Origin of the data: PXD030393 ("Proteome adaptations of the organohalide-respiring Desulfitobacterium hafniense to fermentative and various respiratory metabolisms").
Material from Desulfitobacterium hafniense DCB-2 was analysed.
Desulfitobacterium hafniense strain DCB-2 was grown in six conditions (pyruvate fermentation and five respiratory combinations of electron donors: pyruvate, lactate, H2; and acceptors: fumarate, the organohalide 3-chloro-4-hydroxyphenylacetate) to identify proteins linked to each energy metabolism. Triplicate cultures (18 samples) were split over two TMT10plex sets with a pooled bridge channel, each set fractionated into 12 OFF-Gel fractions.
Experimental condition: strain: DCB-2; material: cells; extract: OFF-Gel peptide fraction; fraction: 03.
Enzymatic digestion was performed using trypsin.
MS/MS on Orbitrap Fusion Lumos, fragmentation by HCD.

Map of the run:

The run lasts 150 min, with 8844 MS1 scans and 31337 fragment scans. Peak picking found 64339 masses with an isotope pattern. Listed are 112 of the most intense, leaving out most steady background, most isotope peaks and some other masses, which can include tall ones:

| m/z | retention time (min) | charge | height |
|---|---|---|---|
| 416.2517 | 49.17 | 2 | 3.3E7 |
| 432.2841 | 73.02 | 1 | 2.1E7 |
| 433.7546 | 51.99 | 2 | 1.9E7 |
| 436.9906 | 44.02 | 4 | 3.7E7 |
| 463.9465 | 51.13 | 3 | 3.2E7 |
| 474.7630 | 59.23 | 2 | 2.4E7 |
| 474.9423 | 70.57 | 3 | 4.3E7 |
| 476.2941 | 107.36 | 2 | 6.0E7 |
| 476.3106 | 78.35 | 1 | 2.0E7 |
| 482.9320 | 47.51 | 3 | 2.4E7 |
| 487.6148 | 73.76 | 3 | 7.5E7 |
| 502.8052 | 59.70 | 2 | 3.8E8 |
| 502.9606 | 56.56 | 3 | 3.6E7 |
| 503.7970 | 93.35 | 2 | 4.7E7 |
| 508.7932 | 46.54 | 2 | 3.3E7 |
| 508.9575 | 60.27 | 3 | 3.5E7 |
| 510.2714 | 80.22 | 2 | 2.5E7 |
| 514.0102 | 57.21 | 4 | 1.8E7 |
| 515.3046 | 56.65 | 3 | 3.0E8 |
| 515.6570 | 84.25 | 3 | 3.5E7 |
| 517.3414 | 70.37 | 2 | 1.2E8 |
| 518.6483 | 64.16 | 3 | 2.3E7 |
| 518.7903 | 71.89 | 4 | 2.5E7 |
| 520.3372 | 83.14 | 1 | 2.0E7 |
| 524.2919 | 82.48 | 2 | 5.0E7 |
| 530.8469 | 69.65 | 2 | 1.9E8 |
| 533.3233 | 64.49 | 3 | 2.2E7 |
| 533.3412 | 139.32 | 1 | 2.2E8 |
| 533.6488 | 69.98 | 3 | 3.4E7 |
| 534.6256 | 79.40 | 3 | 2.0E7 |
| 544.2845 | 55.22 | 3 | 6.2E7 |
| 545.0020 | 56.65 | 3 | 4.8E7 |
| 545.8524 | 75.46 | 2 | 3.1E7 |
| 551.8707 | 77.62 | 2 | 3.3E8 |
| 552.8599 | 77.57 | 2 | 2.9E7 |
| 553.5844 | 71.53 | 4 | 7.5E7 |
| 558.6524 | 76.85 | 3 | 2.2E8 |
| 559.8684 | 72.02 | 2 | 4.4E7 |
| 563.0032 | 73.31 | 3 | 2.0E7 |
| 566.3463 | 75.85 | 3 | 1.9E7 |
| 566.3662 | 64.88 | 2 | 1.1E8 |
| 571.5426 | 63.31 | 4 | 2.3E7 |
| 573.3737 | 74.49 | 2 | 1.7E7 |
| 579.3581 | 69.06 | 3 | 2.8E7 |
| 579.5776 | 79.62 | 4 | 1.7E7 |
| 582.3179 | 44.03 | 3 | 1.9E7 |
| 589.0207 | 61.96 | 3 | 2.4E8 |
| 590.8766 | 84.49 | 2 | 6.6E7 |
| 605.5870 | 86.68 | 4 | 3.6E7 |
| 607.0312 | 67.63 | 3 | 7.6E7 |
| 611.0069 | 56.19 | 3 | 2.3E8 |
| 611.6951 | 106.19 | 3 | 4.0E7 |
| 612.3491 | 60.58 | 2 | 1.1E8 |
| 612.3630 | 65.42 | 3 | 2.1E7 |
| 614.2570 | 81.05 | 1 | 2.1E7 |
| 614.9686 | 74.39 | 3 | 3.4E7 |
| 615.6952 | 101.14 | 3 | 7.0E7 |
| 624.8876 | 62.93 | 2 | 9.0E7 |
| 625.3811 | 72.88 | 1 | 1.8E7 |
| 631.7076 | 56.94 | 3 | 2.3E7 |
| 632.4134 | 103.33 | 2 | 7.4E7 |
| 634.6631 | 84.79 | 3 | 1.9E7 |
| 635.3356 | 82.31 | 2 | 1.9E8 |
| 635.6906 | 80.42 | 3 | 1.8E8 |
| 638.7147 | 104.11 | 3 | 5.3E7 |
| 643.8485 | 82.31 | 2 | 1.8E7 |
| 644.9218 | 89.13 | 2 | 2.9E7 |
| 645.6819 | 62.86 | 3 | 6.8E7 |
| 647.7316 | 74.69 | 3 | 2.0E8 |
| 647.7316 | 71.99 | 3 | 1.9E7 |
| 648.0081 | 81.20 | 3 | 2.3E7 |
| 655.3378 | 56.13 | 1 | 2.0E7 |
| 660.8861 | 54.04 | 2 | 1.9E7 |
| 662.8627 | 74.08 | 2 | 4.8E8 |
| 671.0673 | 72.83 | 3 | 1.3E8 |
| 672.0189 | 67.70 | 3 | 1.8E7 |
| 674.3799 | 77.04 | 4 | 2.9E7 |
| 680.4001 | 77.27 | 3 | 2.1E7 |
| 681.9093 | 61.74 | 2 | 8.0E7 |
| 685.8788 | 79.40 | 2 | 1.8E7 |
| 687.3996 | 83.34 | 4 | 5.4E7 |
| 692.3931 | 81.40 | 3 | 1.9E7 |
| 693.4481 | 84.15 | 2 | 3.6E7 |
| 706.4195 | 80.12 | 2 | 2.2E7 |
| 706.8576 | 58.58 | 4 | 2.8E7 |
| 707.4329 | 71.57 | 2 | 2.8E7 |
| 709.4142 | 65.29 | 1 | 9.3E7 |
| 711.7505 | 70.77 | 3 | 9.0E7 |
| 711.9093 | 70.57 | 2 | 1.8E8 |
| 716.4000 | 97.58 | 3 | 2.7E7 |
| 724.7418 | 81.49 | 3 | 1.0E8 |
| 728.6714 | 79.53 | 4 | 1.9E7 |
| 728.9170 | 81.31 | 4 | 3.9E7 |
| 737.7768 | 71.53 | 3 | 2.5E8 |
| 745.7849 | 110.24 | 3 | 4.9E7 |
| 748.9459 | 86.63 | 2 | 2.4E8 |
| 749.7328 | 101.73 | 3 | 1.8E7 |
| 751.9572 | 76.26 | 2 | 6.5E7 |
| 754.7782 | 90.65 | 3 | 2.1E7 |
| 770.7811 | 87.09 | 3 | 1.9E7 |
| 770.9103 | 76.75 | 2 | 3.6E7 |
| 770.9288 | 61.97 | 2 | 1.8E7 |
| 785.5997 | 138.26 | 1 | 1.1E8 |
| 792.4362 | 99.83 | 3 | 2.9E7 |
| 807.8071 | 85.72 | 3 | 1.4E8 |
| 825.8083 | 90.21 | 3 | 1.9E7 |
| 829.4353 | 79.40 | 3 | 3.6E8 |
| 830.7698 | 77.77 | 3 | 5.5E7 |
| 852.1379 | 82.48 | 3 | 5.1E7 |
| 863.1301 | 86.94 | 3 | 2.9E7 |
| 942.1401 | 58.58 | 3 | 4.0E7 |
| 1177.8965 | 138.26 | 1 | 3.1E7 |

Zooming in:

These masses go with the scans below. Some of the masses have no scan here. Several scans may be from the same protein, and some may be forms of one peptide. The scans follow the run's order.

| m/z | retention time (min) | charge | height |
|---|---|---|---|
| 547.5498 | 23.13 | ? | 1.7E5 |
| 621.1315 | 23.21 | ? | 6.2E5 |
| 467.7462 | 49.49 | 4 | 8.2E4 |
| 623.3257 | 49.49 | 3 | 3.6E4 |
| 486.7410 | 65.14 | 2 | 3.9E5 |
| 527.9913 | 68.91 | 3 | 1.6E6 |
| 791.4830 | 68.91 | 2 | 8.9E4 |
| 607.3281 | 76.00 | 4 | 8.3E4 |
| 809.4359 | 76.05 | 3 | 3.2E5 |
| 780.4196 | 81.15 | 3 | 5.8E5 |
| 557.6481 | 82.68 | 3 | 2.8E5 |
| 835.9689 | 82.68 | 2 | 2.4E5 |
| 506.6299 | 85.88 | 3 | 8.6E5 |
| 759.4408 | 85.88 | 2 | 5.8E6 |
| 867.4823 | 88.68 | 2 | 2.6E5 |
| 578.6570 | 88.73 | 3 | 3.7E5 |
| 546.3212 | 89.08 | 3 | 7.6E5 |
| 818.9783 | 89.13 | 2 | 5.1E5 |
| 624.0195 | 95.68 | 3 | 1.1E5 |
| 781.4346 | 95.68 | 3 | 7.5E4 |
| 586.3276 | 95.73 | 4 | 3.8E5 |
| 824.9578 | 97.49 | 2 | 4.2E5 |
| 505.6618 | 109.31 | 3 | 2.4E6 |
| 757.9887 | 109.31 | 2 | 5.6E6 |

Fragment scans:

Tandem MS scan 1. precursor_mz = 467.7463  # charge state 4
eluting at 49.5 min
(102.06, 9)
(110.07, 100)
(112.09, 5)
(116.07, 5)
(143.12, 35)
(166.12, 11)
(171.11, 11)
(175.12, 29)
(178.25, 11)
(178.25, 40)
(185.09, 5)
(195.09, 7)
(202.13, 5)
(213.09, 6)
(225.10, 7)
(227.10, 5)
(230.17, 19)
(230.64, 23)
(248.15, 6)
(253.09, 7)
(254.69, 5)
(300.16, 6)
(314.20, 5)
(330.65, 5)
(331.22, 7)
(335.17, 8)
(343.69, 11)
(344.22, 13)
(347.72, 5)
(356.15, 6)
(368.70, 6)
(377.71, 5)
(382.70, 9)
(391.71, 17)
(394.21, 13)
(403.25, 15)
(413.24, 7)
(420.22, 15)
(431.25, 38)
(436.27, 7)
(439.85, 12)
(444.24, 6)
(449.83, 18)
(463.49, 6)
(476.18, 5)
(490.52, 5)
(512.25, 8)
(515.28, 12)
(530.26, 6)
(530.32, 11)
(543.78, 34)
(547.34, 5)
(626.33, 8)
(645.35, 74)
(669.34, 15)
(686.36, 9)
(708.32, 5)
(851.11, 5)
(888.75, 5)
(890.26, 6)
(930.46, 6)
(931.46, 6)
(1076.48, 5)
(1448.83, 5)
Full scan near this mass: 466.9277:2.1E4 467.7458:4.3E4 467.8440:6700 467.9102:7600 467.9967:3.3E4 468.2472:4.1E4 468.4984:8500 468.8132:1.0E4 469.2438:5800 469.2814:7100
Peak annotations: y1 at 175.12 | y2 at 331.22 | y2++ at 166.12 | y3++ at 230.64 | y5 at 686.36 | y5++ at 343.69 | y6++ at 394.21 | y8++ at 515.28 | y9++ at 543.78 | b1 at 344.22 | b2 at 431.25 | b3 at 530.32 | b4 at 645.35 | b5++ at 391.71 | b6++ at 420.22 | y2-NH3 at 314.20 | y5-NH3 at 669.34 | y5-NH3++ at 335.17 | b2-H2O at 413.24 | b5-H2O++ at 382.70 | a2 at 403.25 | precursor-NH3++++ at 463.49 | int GI-CO at 143.12 | int GI at 171.11 | int HG at 195.09 | int DH-CO at 225.10 | int PE at 227.10 | int DH at 253.09 | int GIE at 300.16 | int PEE at 356.15 | int PEER at 512.25 | immonium E at 102.06 | immonium H at 110.07 | immonium R-NH3 at 112.09 | tag ion at 230.17
Top candidate: (+229.16)-NSVDHGIETPEERR
Estimated confidence: almost certain
Not ruled out: nothing close
Protein: Chemotaxis protein CheA (Dhaf_4155, B8FTS1)

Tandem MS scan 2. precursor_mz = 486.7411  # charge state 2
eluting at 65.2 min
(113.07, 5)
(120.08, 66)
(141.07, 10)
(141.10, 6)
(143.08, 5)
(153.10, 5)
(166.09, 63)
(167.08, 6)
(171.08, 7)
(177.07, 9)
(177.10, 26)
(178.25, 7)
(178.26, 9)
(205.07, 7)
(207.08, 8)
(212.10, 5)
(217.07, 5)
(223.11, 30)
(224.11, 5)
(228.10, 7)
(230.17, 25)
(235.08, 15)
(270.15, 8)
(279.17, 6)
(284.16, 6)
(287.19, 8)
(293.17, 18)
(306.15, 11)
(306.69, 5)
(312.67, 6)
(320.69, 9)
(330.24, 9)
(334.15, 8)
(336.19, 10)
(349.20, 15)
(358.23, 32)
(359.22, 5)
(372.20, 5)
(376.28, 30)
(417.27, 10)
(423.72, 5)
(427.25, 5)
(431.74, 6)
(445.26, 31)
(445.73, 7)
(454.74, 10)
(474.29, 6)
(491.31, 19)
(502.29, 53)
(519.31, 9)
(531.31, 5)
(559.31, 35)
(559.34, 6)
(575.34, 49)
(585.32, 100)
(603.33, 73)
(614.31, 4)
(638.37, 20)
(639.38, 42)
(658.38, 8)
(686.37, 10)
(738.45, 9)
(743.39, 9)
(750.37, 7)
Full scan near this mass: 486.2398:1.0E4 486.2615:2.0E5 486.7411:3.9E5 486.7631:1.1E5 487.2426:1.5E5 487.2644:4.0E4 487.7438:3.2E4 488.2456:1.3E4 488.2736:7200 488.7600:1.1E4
Peak annotations: y1 at 166.09 | y2 at 223.11 | b1 at 287.19 | b2 at 358.23 | b3 at 445.26 | b4 at 502.29 | b5 at 603.33 | b6 at 750.37 | y3-CH4SO at 306.15 | b3-H2O at 427.25 | b5-H2O at 585.32 | b6-CH4SO at 686.37 | b7-CH4SO at 743.39 | a2 at 330.24 | a3 at 417.27 | a4 at 474.29 | a5 at 575.34 | precursor-CH4SO++ at 454.74 | int M(+15.99)G-CO at 177.07 | int M(+15.99)G at 205.07 | immonium F at 120.08 | tag ion at 230.17
Top candidate: (+229.16)-GASGTM(+15.99)GF
Estimated confidence: almost certain
Not ruled out: nothing close
Protein: Chemotaxis protein CheA (Dhaf_4155, B8FTS1)

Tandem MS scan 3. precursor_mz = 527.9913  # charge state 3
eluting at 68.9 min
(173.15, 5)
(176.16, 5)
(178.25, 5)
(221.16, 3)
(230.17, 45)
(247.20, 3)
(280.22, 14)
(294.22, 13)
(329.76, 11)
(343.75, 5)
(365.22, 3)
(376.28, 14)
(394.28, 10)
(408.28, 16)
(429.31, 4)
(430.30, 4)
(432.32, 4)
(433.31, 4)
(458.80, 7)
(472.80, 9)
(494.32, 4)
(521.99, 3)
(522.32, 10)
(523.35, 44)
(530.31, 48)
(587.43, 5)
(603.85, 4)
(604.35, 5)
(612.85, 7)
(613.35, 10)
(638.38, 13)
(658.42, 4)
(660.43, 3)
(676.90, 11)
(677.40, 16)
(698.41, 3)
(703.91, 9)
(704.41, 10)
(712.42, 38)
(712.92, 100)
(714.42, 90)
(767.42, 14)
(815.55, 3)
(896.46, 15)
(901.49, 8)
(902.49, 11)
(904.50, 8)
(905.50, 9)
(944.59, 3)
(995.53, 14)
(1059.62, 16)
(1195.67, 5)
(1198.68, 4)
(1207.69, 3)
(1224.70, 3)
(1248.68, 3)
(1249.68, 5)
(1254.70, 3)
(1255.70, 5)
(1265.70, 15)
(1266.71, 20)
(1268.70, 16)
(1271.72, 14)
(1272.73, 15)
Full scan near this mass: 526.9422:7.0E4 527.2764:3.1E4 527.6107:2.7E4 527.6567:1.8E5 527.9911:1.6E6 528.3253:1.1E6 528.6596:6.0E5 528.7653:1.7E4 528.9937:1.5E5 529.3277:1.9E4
Peak annotations: y1 at 376.28 | y2 at 523.35 | y3 at 638.38 | y4 at 767.42 | y5 at 896.46 | y6 at 995.53 | b1 at 587.43 | b1++ at 294.22 | b2++ at 343.75 | b3 at 815.55 | b3++ at 408.28 | b4 at 944.59 | b4++ at 472.80 | b5 at 1059.62 | b5++ at 530.31 | b6++ at 603.85 | precursor-H2O+++ at 521.99 | tag ion at 230.17 | b6++ 13C at 604.35
Top candidate: (+229.16)-K(+229.16)VEEDFK(+229.16)
Estimated confidence: almost certain
Not ruled out: nothing close
Protein: CRISPR-associated HD domain protein (Dhaf_2186, B8FSK9)

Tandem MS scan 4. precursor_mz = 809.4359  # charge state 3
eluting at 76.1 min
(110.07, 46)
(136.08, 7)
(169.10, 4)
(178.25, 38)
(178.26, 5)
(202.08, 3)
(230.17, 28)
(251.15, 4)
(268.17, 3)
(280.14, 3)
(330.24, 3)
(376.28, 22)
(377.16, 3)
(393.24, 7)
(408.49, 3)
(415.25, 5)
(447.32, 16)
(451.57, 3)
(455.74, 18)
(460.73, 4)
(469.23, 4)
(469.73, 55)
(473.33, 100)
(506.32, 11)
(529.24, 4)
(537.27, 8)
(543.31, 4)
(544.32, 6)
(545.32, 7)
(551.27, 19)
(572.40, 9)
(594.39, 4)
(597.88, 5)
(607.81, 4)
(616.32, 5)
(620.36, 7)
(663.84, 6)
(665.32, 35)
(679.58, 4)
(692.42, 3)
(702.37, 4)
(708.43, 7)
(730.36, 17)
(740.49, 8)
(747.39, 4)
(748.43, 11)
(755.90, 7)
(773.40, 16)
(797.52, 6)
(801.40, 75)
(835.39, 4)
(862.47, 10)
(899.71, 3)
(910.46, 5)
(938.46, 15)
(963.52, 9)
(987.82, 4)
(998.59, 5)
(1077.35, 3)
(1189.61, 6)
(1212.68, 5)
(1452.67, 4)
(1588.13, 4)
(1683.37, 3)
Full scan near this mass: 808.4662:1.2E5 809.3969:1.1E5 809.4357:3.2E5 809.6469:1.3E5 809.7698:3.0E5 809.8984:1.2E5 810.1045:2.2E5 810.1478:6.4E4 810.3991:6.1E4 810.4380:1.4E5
Peak annotations: y1 at 376.28 | y2 at 473.33 | y3 at 572.40 | y5 at 740.49 | y6 at 797.52 | y8 at 998.59 | y10 at 1212.68 | b3 at 616.32 | b5 at 730.36 | b6 at 801.40 | b7 at 938.46 | b7++ at 469.73 | b8++ at 551.27 | b9++ at 607.81 | b10++ at 665.32 | b7-H2O++ at 460.73 | b14-NH3++ at 835.39 | a1 at 330.24 | a5 at 702.37 | a6 at 773.40 | a7 at 910.46 | int PA at 169.10 | int NS at 202.08 | int PAV at 268.17 | int HYLD at 529.24 | immonium H at 110.07 | immonium Y at 136.08 | tag ion at 230.17
Top candidate: (+229.16)-QEEGGAHYLDVNSGPAVPK(+229.16)
Estimated confidence: almost certain
Not ruled out: nothing close
Protein: Dihydropteroate synthase DHPS (Dhaf_2792, B8FX97)
Apparently also in the isolation window: (+229.16)-YLNQNTPEHLAAHC(+57.02)M(+15.99)EDADANFAK(+229.16) (4+, m/z 809.40): y2 at 447.32 | b2 at 506.32 | y3 at 594.39 | b3 at 620.36 | y4 at 708.43 | b4 at 748.43 | b5 at 862.47 | b6 at 963.52 | b8 at 1189.61

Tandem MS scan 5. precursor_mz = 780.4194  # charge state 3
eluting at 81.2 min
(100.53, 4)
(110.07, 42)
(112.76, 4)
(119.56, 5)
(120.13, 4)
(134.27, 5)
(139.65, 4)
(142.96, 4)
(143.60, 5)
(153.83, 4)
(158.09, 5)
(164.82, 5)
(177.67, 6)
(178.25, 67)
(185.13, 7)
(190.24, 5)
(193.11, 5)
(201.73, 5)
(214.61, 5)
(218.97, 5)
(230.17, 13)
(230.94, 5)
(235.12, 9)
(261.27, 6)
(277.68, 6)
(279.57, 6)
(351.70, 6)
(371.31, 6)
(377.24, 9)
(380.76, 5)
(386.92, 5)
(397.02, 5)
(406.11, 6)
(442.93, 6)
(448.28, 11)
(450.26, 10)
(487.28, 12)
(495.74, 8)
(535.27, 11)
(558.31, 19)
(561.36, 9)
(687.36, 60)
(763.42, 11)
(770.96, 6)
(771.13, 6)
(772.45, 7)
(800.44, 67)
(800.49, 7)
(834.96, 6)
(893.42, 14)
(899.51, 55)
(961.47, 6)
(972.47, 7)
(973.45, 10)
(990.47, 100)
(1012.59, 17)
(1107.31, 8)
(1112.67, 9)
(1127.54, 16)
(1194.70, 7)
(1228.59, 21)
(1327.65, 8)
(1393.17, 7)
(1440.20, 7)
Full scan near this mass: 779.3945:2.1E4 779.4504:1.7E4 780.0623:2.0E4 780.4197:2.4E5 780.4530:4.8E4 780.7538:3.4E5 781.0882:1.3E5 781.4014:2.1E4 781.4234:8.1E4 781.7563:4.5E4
Peak annotations: y4 at 535.27 | y7 at 893.42 | y8 at 990.47 | y8++ at 495.74 | y9 at 1127.54 | y10 at 1228.59 | y11 at 1327.65 | b2 at 487.28 | b3 at 558.31 | b4 at 687.36 | b5 at 800.44 | b6 at 899.51 | b7 at 1012.59 | y1-NH3 at 158.09 | y8-H2O at 972.47 | y8-NH3 at 973.45 | b9-H2O at 1194.70 | a5 at 772.45 | int HP at 235.12 | immonium H at 110.07 | tag ion at 230.17
Top candidate: (+229.16)-QEAEIVLVTHPTQESC(+57.02)LR
Estimated confidence: almost certain
Not ruled out: nothing close
Protein: Homoserine dehydrogenase (Dhaf_2479, B8FU93)

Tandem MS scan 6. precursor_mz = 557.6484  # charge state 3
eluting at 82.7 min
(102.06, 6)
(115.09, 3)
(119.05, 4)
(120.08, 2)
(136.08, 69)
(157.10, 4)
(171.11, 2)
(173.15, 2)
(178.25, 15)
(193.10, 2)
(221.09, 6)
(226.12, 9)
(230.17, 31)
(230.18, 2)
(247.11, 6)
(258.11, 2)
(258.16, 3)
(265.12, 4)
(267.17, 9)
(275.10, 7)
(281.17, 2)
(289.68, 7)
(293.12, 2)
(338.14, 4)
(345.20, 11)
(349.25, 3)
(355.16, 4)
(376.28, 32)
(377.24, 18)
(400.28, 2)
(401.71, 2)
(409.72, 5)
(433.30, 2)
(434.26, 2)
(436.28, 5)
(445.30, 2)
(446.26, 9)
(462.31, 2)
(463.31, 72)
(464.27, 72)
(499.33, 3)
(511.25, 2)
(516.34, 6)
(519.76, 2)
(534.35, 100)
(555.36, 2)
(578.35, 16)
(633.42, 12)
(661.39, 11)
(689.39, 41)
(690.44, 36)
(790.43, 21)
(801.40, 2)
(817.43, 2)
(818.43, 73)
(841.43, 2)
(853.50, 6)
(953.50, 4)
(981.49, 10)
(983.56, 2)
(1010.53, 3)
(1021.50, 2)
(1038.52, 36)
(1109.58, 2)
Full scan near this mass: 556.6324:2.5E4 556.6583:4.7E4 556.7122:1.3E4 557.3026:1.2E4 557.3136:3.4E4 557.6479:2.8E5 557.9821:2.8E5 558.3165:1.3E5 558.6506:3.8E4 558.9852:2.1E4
Peak annotations: y1 at 376.28 | y2 at 463.31 | y3 at 534.35 | y4 at 633.42 | y5 at 690.44 | y6 at 853.50 | b1 at 377.24 | b2 at 464.27 | b4 at 689.39 | b5 at 818.43 | b6 at 981.49 | b7 at 1038.52 | y2-H2O at 445.30 | y3-H2O at 516.34 | b2-H2O at 446.26 | b5-NH3 at 801.40 | b7-NH3 at 1021.50 | a1 at 349.25 | a2 at 436.28 | a4 at 661.39 | a5 at 790.43 | a6 at 953.50 | a7 at 1010.53 | int GV at 157.10 | int VA at 171.11 | int YG-CO at 193.10 | int YG at 221.09 | int PQ at 226.12 | int QE at 258.11 | int EY-CO at 265.12 | int EY-H2O at 275.10 | int EY at 293.12 | int PQE at 355.16 | immonium E at 102.06 | immonium F at 120.08 | immonium Y at 136.08 | tag ion at 230.17
Top candidate: (+229.16)-FSPQEYGVASK(+229.16)
Estimated confidence: almost certain
Not ruled out: nothing close
Protein: Extracellular solute-binding protein family 3 (Dhaf_1043, B8FZM9)

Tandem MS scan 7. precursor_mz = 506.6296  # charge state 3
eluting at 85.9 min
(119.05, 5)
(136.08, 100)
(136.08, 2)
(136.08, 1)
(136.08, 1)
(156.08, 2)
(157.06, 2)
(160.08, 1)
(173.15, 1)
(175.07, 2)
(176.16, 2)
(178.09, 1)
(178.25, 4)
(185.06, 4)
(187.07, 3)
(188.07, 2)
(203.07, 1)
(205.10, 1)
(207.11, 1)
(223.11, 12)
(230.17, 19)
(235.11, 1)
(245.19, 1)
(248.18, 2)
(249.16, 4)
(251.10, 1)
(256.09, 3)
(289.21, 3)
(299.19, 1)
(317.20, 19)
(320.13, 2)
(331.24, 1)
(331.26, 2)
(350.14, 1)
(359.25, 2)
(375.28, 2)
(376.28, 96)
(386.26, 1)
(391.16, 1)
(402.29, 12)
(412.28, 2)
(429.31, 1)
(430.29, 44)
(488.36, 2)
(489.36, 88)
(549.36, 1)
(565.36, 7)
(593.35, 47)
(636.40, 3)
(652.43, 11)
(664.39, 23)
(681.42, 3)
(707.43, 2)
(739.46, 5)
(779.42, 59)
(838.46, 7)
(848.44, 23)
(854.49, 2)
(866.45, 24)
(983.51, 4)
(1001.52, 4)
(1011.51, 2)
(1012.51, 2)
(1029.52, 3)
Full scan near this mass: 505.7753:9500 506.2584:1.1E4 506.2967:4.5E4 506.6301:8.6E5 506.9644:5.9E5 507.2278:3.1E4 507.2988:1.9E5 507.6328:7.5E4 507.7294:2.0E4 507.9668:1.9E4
Peak annotations: y1 at 376.28 | y2 at 489.36 | y2++ at 245.19 | y3 at 652.43 | y4 at 739.46 | y5 at 854.49 | b1 at 317.20 | b2 at 430.29 | b3 at 593.35 | b4 at 664.39 | b5 at 779.42 | b6 at 866.45 | b7 at 1029.52 | y1-NH3 at 359.25 | b2-H2O at 412.28 | b6-H2O at 848.44 | b7-H2O at 1011.51 | a1 at 289.21 | a2 at 402.29 | a3 at 565.36 | a4 at 636.40 | a6 at 838.46 | a7 at 1001.52 | int DS-CO at 175.07 | int DS-H2O at 185.06 | int AD at 187.07 | int DS at 203.07 | int YA-CO at 207.11 | int SY-CO at 223.11 | int YA at 235.11 | int SY at 251.10 | int YAD at 350.14 | immonium Y at 136.08 | tag ion at 230.17 | b7-H2O 13C at 1012.51
Top candidate: (+229.16)-SIYADSYLK(+229.16)
Estimated confidence: almost certain
Not ruled out: nothing close
Protein: Dihydropteroate synthase DHPS (Dhaf_2792, B8FX97)

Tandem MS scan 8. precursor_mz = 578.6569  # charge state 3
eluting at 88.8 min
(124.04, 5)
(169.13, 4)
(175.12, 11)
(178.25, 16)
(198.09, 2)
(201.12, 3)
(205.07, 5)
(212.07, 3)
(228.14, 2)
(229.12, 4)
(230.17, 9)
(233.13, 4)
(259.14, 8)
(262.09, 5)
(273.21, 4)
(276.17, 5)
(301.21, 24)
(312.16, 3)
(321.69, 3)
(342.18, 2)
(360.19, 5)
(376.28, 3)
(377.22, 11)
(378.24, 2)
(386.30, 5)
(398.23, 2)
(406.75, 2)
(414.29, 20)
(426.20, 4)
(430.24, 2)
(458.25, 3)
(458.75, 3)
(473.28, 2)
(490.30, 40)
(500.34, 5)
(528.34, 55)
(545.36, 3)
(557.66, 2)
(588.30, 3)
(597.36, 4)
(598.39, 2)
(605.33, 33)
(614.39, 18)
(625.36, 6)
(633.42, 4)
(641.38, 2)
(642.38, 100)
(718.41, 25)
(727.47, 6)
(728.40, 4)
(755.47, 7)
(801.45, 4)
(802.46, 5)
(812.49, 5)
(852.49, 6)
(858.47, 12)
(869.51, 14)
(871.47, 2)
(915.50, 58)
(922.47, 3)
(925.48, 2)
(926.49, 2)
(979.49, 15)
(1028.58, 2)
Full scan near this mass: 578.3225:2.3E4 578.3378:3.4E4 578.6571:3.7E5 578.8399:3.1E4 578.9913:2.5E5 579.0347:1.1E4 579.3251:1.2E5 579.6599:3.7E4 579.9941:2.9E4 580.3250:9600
Peak annotations: y1 at 175.12 | y2 at 276.17 | y3 at 377.22 | y4 at 490.30 | y5 at 605.33 | y6 at 718.41 | y8 at 922.47 | y9 at 979.49 | b1 at 301.21 | b2 at 414.29 | b3 at 528.34 | b4 at 642.38 | b5 at 755.47 | b6 at 812.49 | b7 at 869.51 | y2-NH3 at 259.14 | y3-NH3 at 360.19 | y4-NH3 at 473.28 | y5-NH3 at 588.30 | y7-CH4SO at 801.45 | y8-CH4SO at 858.47 | y9-CH4SO at 915.50 | y10-CH4SO at 1028.58 | b4-NH3 at 625.36 | b7-NH3 at 852.49 | a1 at 273.21 | a2 at 386.30 | a3 at 500.34 | a4 at 614.39 | a5 at 727.47 | int ID-CO at 201.12 | int GM(+15.99) at 205.07 | int LN at 228.14 | int ID at 229.12 | int GGM(+15.99) at 262.09 | int LNN at 342.18 | tag ion at 230.17
Top candidate: (+229.16)-ALNNLGGM(+15.99)IDITTR
Estimated confidence: almost certain
Not ruled out: nothing close
Protein: Chemotaxis protein CheA (Dhaf_4155, B8FTS1)

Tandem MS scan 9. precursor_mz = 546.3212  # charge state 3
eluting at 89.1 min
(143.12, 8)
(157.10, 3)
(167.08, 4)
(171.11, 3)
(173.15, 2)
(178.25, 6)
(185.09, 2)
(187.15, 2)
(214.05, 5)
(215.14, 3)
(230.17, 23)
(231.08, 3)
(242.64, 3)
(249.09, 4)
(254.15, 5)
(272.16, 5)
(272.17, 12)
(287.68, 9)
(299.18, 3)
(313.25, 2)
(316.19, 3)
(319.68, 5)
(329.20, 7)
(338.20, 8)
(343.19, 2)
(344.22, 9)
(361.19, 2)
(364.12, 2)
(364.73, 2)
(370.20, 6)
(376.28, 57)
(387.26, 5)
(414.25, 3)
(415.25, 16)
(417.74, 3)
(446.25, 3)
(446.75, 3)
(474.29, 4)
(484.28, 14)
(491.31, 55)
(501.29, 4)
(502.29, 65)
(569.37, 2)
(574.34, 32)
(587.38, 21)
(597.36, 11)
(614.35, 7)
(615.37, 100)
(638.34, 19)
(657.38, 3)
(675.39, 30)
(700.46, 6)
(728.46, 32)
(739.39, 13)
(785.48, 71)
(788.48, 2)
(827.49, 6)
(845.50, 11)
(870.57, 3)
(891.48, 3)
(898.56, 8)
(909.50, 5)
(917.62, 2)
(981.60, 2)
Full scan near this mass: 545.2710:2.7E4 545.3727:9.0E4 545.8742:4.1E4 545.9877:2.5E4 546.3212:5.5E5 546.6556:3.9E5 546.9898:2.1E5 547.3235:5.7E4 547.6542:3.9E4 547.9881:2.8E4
Peak annotations: y1 at 376.28 | y2 at 491.31 | y3 at 638.34 | y3++ at 319.68 | y4 at 739.39 | y4++ at 370.20 | y6 at 909.50 | b1 at 344.22 | b2 at 415.25 | b3 at 502.29 | b4 at 615.37 | b5 at 728.46 | b6 at 785.48 | b7 at 898.56 | y3-CH4SO at 574.34 | y3-CH4SO++ at 287.68 | y4-CH4SO at 675.39 | y4-CH4SO++ at 338.20 | y4-H2O++ at 361.19 | y5-CH4SO at 788.48 | y5-H2O++ at 417.74 | y6-CH4SO at 845.50 | y6-H2O at 891.48 | y6-H2O++ at 446.25 | b3-H2O at 484.28 | b4-H2O at 597.36 | b8-H2O at 981.60 | a2 at 387.26 | a3 at 474.29 | a4 at 587.38 | a5 at 700.46 | a7 at 870.57 | int IG-CO at 143.12 | int IG at 171.11 | int LT-CO at 187.15 | int LT at 215.14 | int TM(+15.99)-H2O at 231.08 | int TM(+15.99) at 249.09 | int ASL-H2O at 254.15 | int ASL at 272.16 | int TM(+15.99)D at 364.12 | tag ion at 230.17 | y6-H2O++ 13C at 446.75
Top candidate: (+229.16)-NASLIGLTM(+15.99)DK(+229.16)
Estimated confidence: almost certain
Not ruled out: nothing close
Protein: Dihydropteroate synthase DHPS (Dhaf_2792, B8FX97)

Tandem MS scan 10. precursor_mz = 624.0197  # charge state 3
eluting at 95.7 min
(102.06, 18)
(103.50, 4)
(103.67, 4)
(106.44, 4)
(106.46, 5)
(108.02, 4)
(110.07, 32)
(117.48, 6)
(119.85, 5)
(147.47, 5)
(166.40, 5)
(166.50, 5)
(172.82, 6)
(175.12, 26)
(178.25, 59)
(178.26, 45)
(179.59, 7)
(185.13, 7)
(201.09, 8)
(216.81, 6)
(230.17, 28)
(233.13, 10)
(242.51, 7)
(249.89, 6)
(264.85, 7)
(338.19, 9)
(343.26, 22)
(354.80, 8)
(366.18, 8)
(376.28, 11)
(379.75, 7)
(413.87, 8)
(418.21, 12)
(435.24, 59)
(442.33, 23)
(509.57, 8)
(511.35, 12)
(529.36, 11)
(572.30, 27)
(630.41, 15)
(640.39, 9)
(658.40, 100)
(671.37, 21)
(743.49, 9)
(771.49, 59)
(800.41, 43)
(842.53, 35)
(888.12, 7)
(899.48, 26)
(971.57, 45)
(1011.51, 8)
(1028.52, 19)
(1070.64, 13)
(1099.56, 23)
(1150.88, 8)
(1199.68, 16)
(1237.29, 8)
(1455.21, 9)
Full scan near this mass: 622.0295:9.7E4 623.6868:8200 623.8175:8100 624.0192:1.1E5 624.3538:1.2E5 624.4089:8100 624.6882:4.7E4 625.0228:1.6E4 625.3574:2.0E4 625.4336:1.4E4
Peak annotations: y1 at 175.12 | y2 at 338.19 | y3 at 435.24 | y4 at 572.30 | y5 at 671.37 | y6 at 800.41 | y7 at 899.48 | y8 at 1028.52 | y9 at 1099.56 | b1 at 343.26 | b2 at 442.33 | b3 at 529.36 | b4 at 658.40 | b5 at 771.49 | b6 at 842.53 | b7 at 971.57 | b8 at 1070.64 | b9 at 1199.68 | y3-NH3 at 418.21 | b3-H2O at 511.35 | b4-H2O at 640.39 | a4 at 630.41 | a5 at 743.49 | int LA at 185.13 | int AE at 201.09 | int EVH at 366.18 | immonium E at 102.06 | immonium H at 110.07 | tag ion at 230.17
Top candidate: (+229.16)-LVSELAEVEVHPYR
Estimated confidence: almost certain
Not ruled out: nothing close
Protein: Chemotaxis protein CheA (Dhaf_4155, B8FTS1)

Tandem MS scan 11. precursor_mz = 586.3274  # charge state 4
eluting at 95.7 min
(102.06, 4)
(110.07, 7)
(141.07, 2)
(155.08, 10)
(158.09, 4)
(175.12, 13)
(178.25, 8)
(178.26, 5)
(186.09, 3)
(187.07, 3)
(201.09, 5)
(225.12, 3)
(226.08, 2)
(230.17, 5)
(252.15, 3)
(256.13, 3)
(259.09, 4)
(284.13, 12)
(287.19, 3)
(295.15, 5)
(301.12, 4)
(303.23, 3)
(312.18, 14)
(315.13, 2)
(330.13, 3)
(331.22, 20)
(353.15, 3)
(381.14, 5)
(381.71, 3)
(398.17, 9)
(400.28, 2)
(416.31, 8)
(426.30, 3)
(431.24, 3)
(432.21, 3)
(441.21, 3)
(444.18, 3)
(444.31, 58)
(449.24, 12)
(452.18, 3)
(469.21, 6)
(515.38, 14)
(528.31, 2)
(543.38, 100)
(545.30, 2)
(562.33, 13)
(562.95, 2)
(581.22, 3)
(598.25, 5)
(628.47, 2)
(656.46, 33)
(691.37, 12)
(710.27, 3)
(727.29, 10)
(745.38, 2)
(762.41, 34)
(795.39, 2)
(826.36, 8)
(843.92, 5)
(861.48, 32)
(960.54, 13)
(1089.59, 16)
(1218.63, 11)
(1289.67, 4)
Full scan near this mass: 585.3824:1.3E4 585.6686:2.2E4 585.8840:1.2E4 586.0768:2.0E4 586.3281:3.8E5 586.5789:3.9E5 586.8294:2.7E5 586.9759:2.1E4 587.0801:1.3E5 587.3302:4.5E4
Peak annotations: y1 at 175.12 | y2 at 312.18 | y3 at 449.24 | y3++ at 225.12 | y4 at 562.33 | y5 at 691.37 | y6 at 762.41 | y6++ at 381.71 | y7 at 861.48 | y7++ at 431.24 | y8 at 960.54 | y9 at 1089.59 | y9++ at 545.30 | y10 at 1218.63 | y11 at 1289.67 | y14++ at 795.39 | y15++ at 843.92 | y15+++ at 562.95 | b1 at 331.22 | b2 at 444.31 | b3 at 543.38 | b4 at 656.46 | y1-NH3 at 158.09 | y2-NH3 at 295.15 | y3-NH3 at 432.21 | y6-NH3 at 745.38 | b2-H2O at 426.30 | a1 at 303.23 | a2 at 416.31 | a3 at 515.38 | a4 at 628.47 | int PG at 155.08 | int NA at 186.09 | int GE at 187.07 | int AE at 201.09 | int EE at 259.09 | int PGE at 284.13 | int GEN at 301.12 | int ENA at 315.13 | int AEE at 330.13 | int PGEN at 398.17 | int ENAE at 444.18 | int PGENA at 469.21 | int PGENAE at 598.25 | immonium E at 102.06 | immonium H at 110.07 | tag ion at 230.17
Top candidate: (+229.16)-TLVLPGENAEEVVAELHHR
Estimated confidence: almost certain
Not ruled out: nothing close
Protein: CRISPR-associated HD domain protein (Dhaf_2186, B8FSK9)

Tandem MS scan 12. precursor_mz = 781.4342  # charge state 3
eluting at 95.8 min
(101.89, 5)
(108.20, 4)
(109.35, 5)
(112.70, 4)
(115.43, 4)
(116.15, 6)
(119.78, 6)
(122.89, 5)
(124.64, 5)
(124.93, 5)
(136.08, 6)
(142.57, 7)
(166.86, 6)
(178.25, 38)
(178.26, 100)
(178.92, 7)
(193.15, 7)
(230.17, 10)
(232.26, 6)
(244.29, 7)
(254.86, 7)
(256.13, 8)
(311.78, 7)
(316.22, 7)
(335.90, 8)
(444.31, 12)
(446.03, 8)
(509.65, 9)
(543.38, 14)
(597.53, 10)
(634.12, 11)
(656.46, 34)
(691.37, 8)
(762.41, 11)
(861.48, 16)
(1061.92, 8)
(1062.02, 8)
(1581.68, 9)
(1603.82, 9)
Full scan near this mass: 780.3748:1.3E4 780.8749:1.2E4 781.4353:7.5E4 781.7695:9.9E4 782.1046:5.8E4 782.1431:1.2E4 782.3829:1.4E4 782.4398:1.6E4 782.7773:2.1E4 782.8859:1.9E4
Same neutral mass as scan 11, at another charge and at about the same time. Shared peaks include scan 11's b2, b3, b4, y5, y6 and y7.
Peak annotations: y5 at 691.37 | y6 at 762.41 | y7 at 861.48 | b2 at 444.31 | b3 at 543.38 | b4 at 656.46 | tag ion at 230.17
Top candidate: (+229.16)-TLVLPGENAEEVVAELHHR
Estimated confidence: highly likely
Not ruled out: nothing close
Protein: CRISPR-associated HD domain protein (Dhaf_2186, B8FSK9)

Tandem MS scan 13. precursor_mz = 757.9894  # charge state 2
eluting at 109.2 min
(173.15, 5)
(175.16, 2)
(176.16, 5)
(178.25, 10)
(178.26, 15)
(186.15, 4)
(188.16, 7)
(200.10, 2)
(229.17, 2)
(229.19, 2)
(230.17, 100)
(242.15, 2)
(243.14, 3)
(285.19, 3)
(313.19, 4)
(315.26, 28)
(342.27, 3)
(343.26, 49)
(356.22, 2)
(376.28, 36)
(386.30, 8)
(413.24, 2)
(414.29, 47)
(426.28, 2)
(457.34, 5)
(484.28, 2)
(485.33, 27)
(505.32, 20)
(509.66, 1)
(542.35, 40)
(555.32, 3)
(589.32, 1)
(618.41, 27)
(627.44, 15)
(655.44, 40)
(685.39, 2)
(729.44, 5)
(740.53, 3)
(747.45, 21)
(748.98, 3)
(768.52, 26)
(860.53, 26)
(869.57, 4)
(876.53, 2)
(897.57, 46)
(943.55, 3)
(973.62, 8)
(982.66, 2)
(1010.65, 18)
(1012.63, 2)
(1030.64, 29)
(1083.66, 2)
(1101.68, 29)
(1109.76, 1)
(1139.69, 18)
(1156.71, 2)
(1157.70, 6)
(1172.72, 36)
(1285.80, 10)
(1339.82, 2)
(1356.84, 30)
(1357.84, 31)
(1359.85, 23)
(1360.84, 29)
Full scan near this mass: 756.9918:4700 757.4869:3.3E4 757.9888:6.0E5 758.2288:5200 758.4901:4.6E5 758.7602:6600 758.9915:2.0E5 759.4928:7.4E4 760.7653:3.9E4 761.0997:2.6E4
Peak annotations: y1 at 376.28 | y2 at 505.32 | y3 at 618.41 | y4 at 747.45 | y5 at 860.53 | y6 at 973.62 | y7 at 1030.64 | y8 at 1101.68 | y9 at 1172.72 | b1 at 343.26 | b2 at 414.29 | b3 at 485.33 | b4 at 542.35 | b5 at 655.44 | b6 at 768.52 | b7 at 897.57 | b8 at 1010.65 | b9 at 1139.69 | y4-H2O at 729.44 | y7-H2O at 1012.63 | y8-H2O at 1083.66 | a1 at 315.26 | a2 at 386.30 | a3 at 457.34 | a5 at 627.44 | a6 at 740.53 | a7 at 869.57 | a8 at 982.66 | precursor-H2O++ at 748.98 | int AAG at 200.10 | int AGL at 242.15 | int LQ(+0.98) at 243.14 | int AAGL at 313.19 | int LLQ(+0.98) at 356.22 | int GLLQ(+0.98) at 413.24 | tag ion at 230.17
Top candidate: (+229.16)-LAAGLLQ(+0.98)LEK(+229.16)
Estimated confidence: almost certain
Not ruled out: nothing close
Protein: Chemotaxis protein CheA (Dhaf_4155, B8FTS1)

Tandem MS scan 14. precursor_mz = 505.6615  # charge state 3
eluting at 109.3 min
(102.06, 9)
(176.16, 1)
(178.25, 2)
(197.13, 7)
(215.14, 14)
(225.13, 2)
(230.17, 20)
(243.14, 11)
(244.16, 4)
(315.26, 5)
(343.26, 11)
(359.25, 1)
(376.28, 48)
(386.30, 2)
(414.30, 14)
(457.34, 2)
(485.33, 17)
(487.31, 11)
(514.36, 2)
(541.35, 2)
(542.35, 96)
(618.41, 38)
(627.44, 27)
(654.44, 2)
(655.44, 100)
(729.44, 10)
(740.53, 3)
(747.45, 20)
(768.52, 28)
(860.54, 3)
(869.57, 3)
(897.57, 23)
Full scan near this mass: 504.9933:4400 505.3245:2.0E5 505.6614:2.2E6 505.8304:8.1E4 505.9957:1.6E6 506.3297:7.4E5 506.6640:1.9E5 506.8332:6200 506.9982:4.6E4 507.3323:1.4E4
Same neutral mass as scan 13, in a different charge state and at about the same time. The peaks in common include scan 13's b4, b5, b6, b7, y1, y3, y4 and y5.
Peak annotations: y1 at 376.28 | y3 at 618.41 | y4 at 747.45 | y5 at 860.54 | y6++ at 487.31 | b1 at 343.26 | b2 at 414.30 | b3 at 485.33 | b4 at 542.35 | b5 at 655.44 | b6 at 768.52 | b7 at 897.57 | y1-NH3 at 359.25 | y2-H2O++ at 244.16 | y4-H2O at 729.44 | a1 at 315.26 | a2 at 386.30 | a3 at 457.34 | a4 at 514.36 | a5 at 627.44 | a6 at 740.53 | a7 at 869.57 | int LQ(+0.98)-CO at 215.14 | int LQ(+0.98) at 243.14 | immonium E at 102.06 | tag ion at 230.17
Top candidate: (+229.16)-LAAGLLQ(+0.98)LEK(+229.16)
Estimated confidence: almost certain
Not ruled out: nothing close
Protein: Chemotaxis protein CheA (Dhaf_4155, B8FTS1)

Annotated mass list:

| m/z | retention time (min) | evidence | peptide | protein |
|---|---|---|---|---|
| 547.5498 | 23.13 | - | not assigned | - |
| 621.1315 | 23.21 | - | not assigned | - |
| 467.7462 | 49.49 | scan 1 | (+229.16)-NSVDHGIETPEERR | Chemotaxis protein CheA (B8FTS1) |
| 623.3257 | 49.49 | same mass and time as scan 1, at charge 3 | (+229.16)-NSVDHGIETPEERR | Chemotaxis protein CheA (B8FTS1) |
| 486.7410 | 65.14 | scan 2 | (+229.16)-GASGTM(+15.99)GF | Chemotaxis protein CheA (B8FTS1) |
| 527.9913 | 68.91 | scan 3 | (+229.16)-K(+229.16)VEEDFK(+229.16) | CRISPR-associated HD domain protein (B8FSK9) |
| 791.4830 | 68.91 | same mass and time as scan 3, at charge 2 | (+229.16)-K(+229.16)VEEDFK(+229.16) | CRISPR-associated HD domain protein (B8FSK9) |
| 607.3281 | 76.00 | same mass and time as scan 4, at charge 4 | (+229.16)-QEEGGAHYLDVNSGPAVPK(+229.16) | Dihydropteroate synthase DHPS (B8FX97) |
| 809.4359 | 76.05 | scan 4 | (+229.16)-QEEGGAHYLDVNSGPAVPK(+229.16) | Dihydropteroate synthase DHPS (B8FX97) |
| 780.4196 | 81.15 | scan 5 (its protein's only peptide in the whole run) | (+229.16)-QEAEIVLVTHPTQESC(+57.02)LR | Homoserine dehydrogenase (B8FU93) (rests on one peptide) |
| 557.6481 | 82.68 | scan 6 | (+229.16)-FSPQEYGVASK(+229.16) | Extracellular solute-binding protein family 3 (B8FZM9) |
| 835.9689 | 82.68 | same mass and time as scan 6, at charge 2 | (+229.16)-FSPQEYGVASK(+229.16) | Extracellular solute-binding protein family 3 (B8FZM9) |
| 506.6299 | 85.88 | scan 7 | (+229.16)-SIYADSYLK(+229.16) | Dihydropteroate synthase DHPS (B8FX97) |
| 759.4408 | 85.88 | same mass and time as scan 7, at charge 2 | (+229.16)-SIYADSYLK(+229.16) | Dihydropteroate synthase DHPS (B8FX97) |
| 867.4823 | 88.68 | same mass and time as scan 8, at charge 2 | (+229.16)-ALNNLGGM(+15.99)IDITTR | Chemotaxis protein CheA (B8FTS1) |
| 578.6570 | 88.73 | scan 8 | (+229.16)-ALNNLGGM(+15.99)IDITTR | Chemotaxis protein CheA (B8FTS1) |
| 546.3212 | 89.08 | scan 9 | (+229.16)-NASLIGLTM(+15.99)DK(+229.16) | Dihydropteroate synthase DHPS (B8FX97) |
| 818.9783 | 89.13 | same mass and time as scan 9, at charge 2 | (+229.16)-NASLIGLTM(+15.99)DK(+229.16) | Dihydropteroate synthase DHPS (B8FX97) |
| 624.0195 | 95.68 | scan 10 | (+229.16)-LVSELAEVEVHPYR | Chemotaxis protein CheA (B8FTS1) |
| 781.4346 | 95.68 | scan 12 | (+229.16)-TLVLPGENAEEVVAELHHR | CRISPR-associated HD domain protein (B8FSK9) |
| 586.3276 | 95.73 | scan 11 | (+229.16)-TLVLPGENAEEVVAELHHR | CRISPR-associated HD domain protein (B8FSK9) |
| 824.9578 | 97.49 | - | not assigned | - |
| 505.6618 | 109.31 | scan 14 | (+229.16)-LAAGLLQ(+0.98)LEK(+229.16) | Chemotaxis protein CheA (B8FTS1) |
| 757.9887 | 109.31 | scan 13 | (+229.16)-LAAGLLQ(+0.98)LEK(+229.16) | Chemotaxis protein CheA (B8FTS1) |

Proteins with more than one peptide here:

- Scans 1, 2, 8, 10, 13 and 14: 5 peptides of Chemotaxis protein CheA (Dhaf_4155, B8FTS1). These scans cover residues 31-40, 60-67, 251-264, 459-472 and 561-574 of its 729 residues.
- Scans 3, 11 and 12: 2 peptides of CRISPR-associated HD domain protein (Dhaf_2186, B8FSK9). These scans cover residues 296-314 and 640-646 of its 729 residues.
- Scans 4, 7 and 9: 3 peptides of Dihydropteroate synthase DHPS (Dhaf_2792, B8FX97). These scans cover residues 34-52, 118-128 and 251-259 of its 264 residues.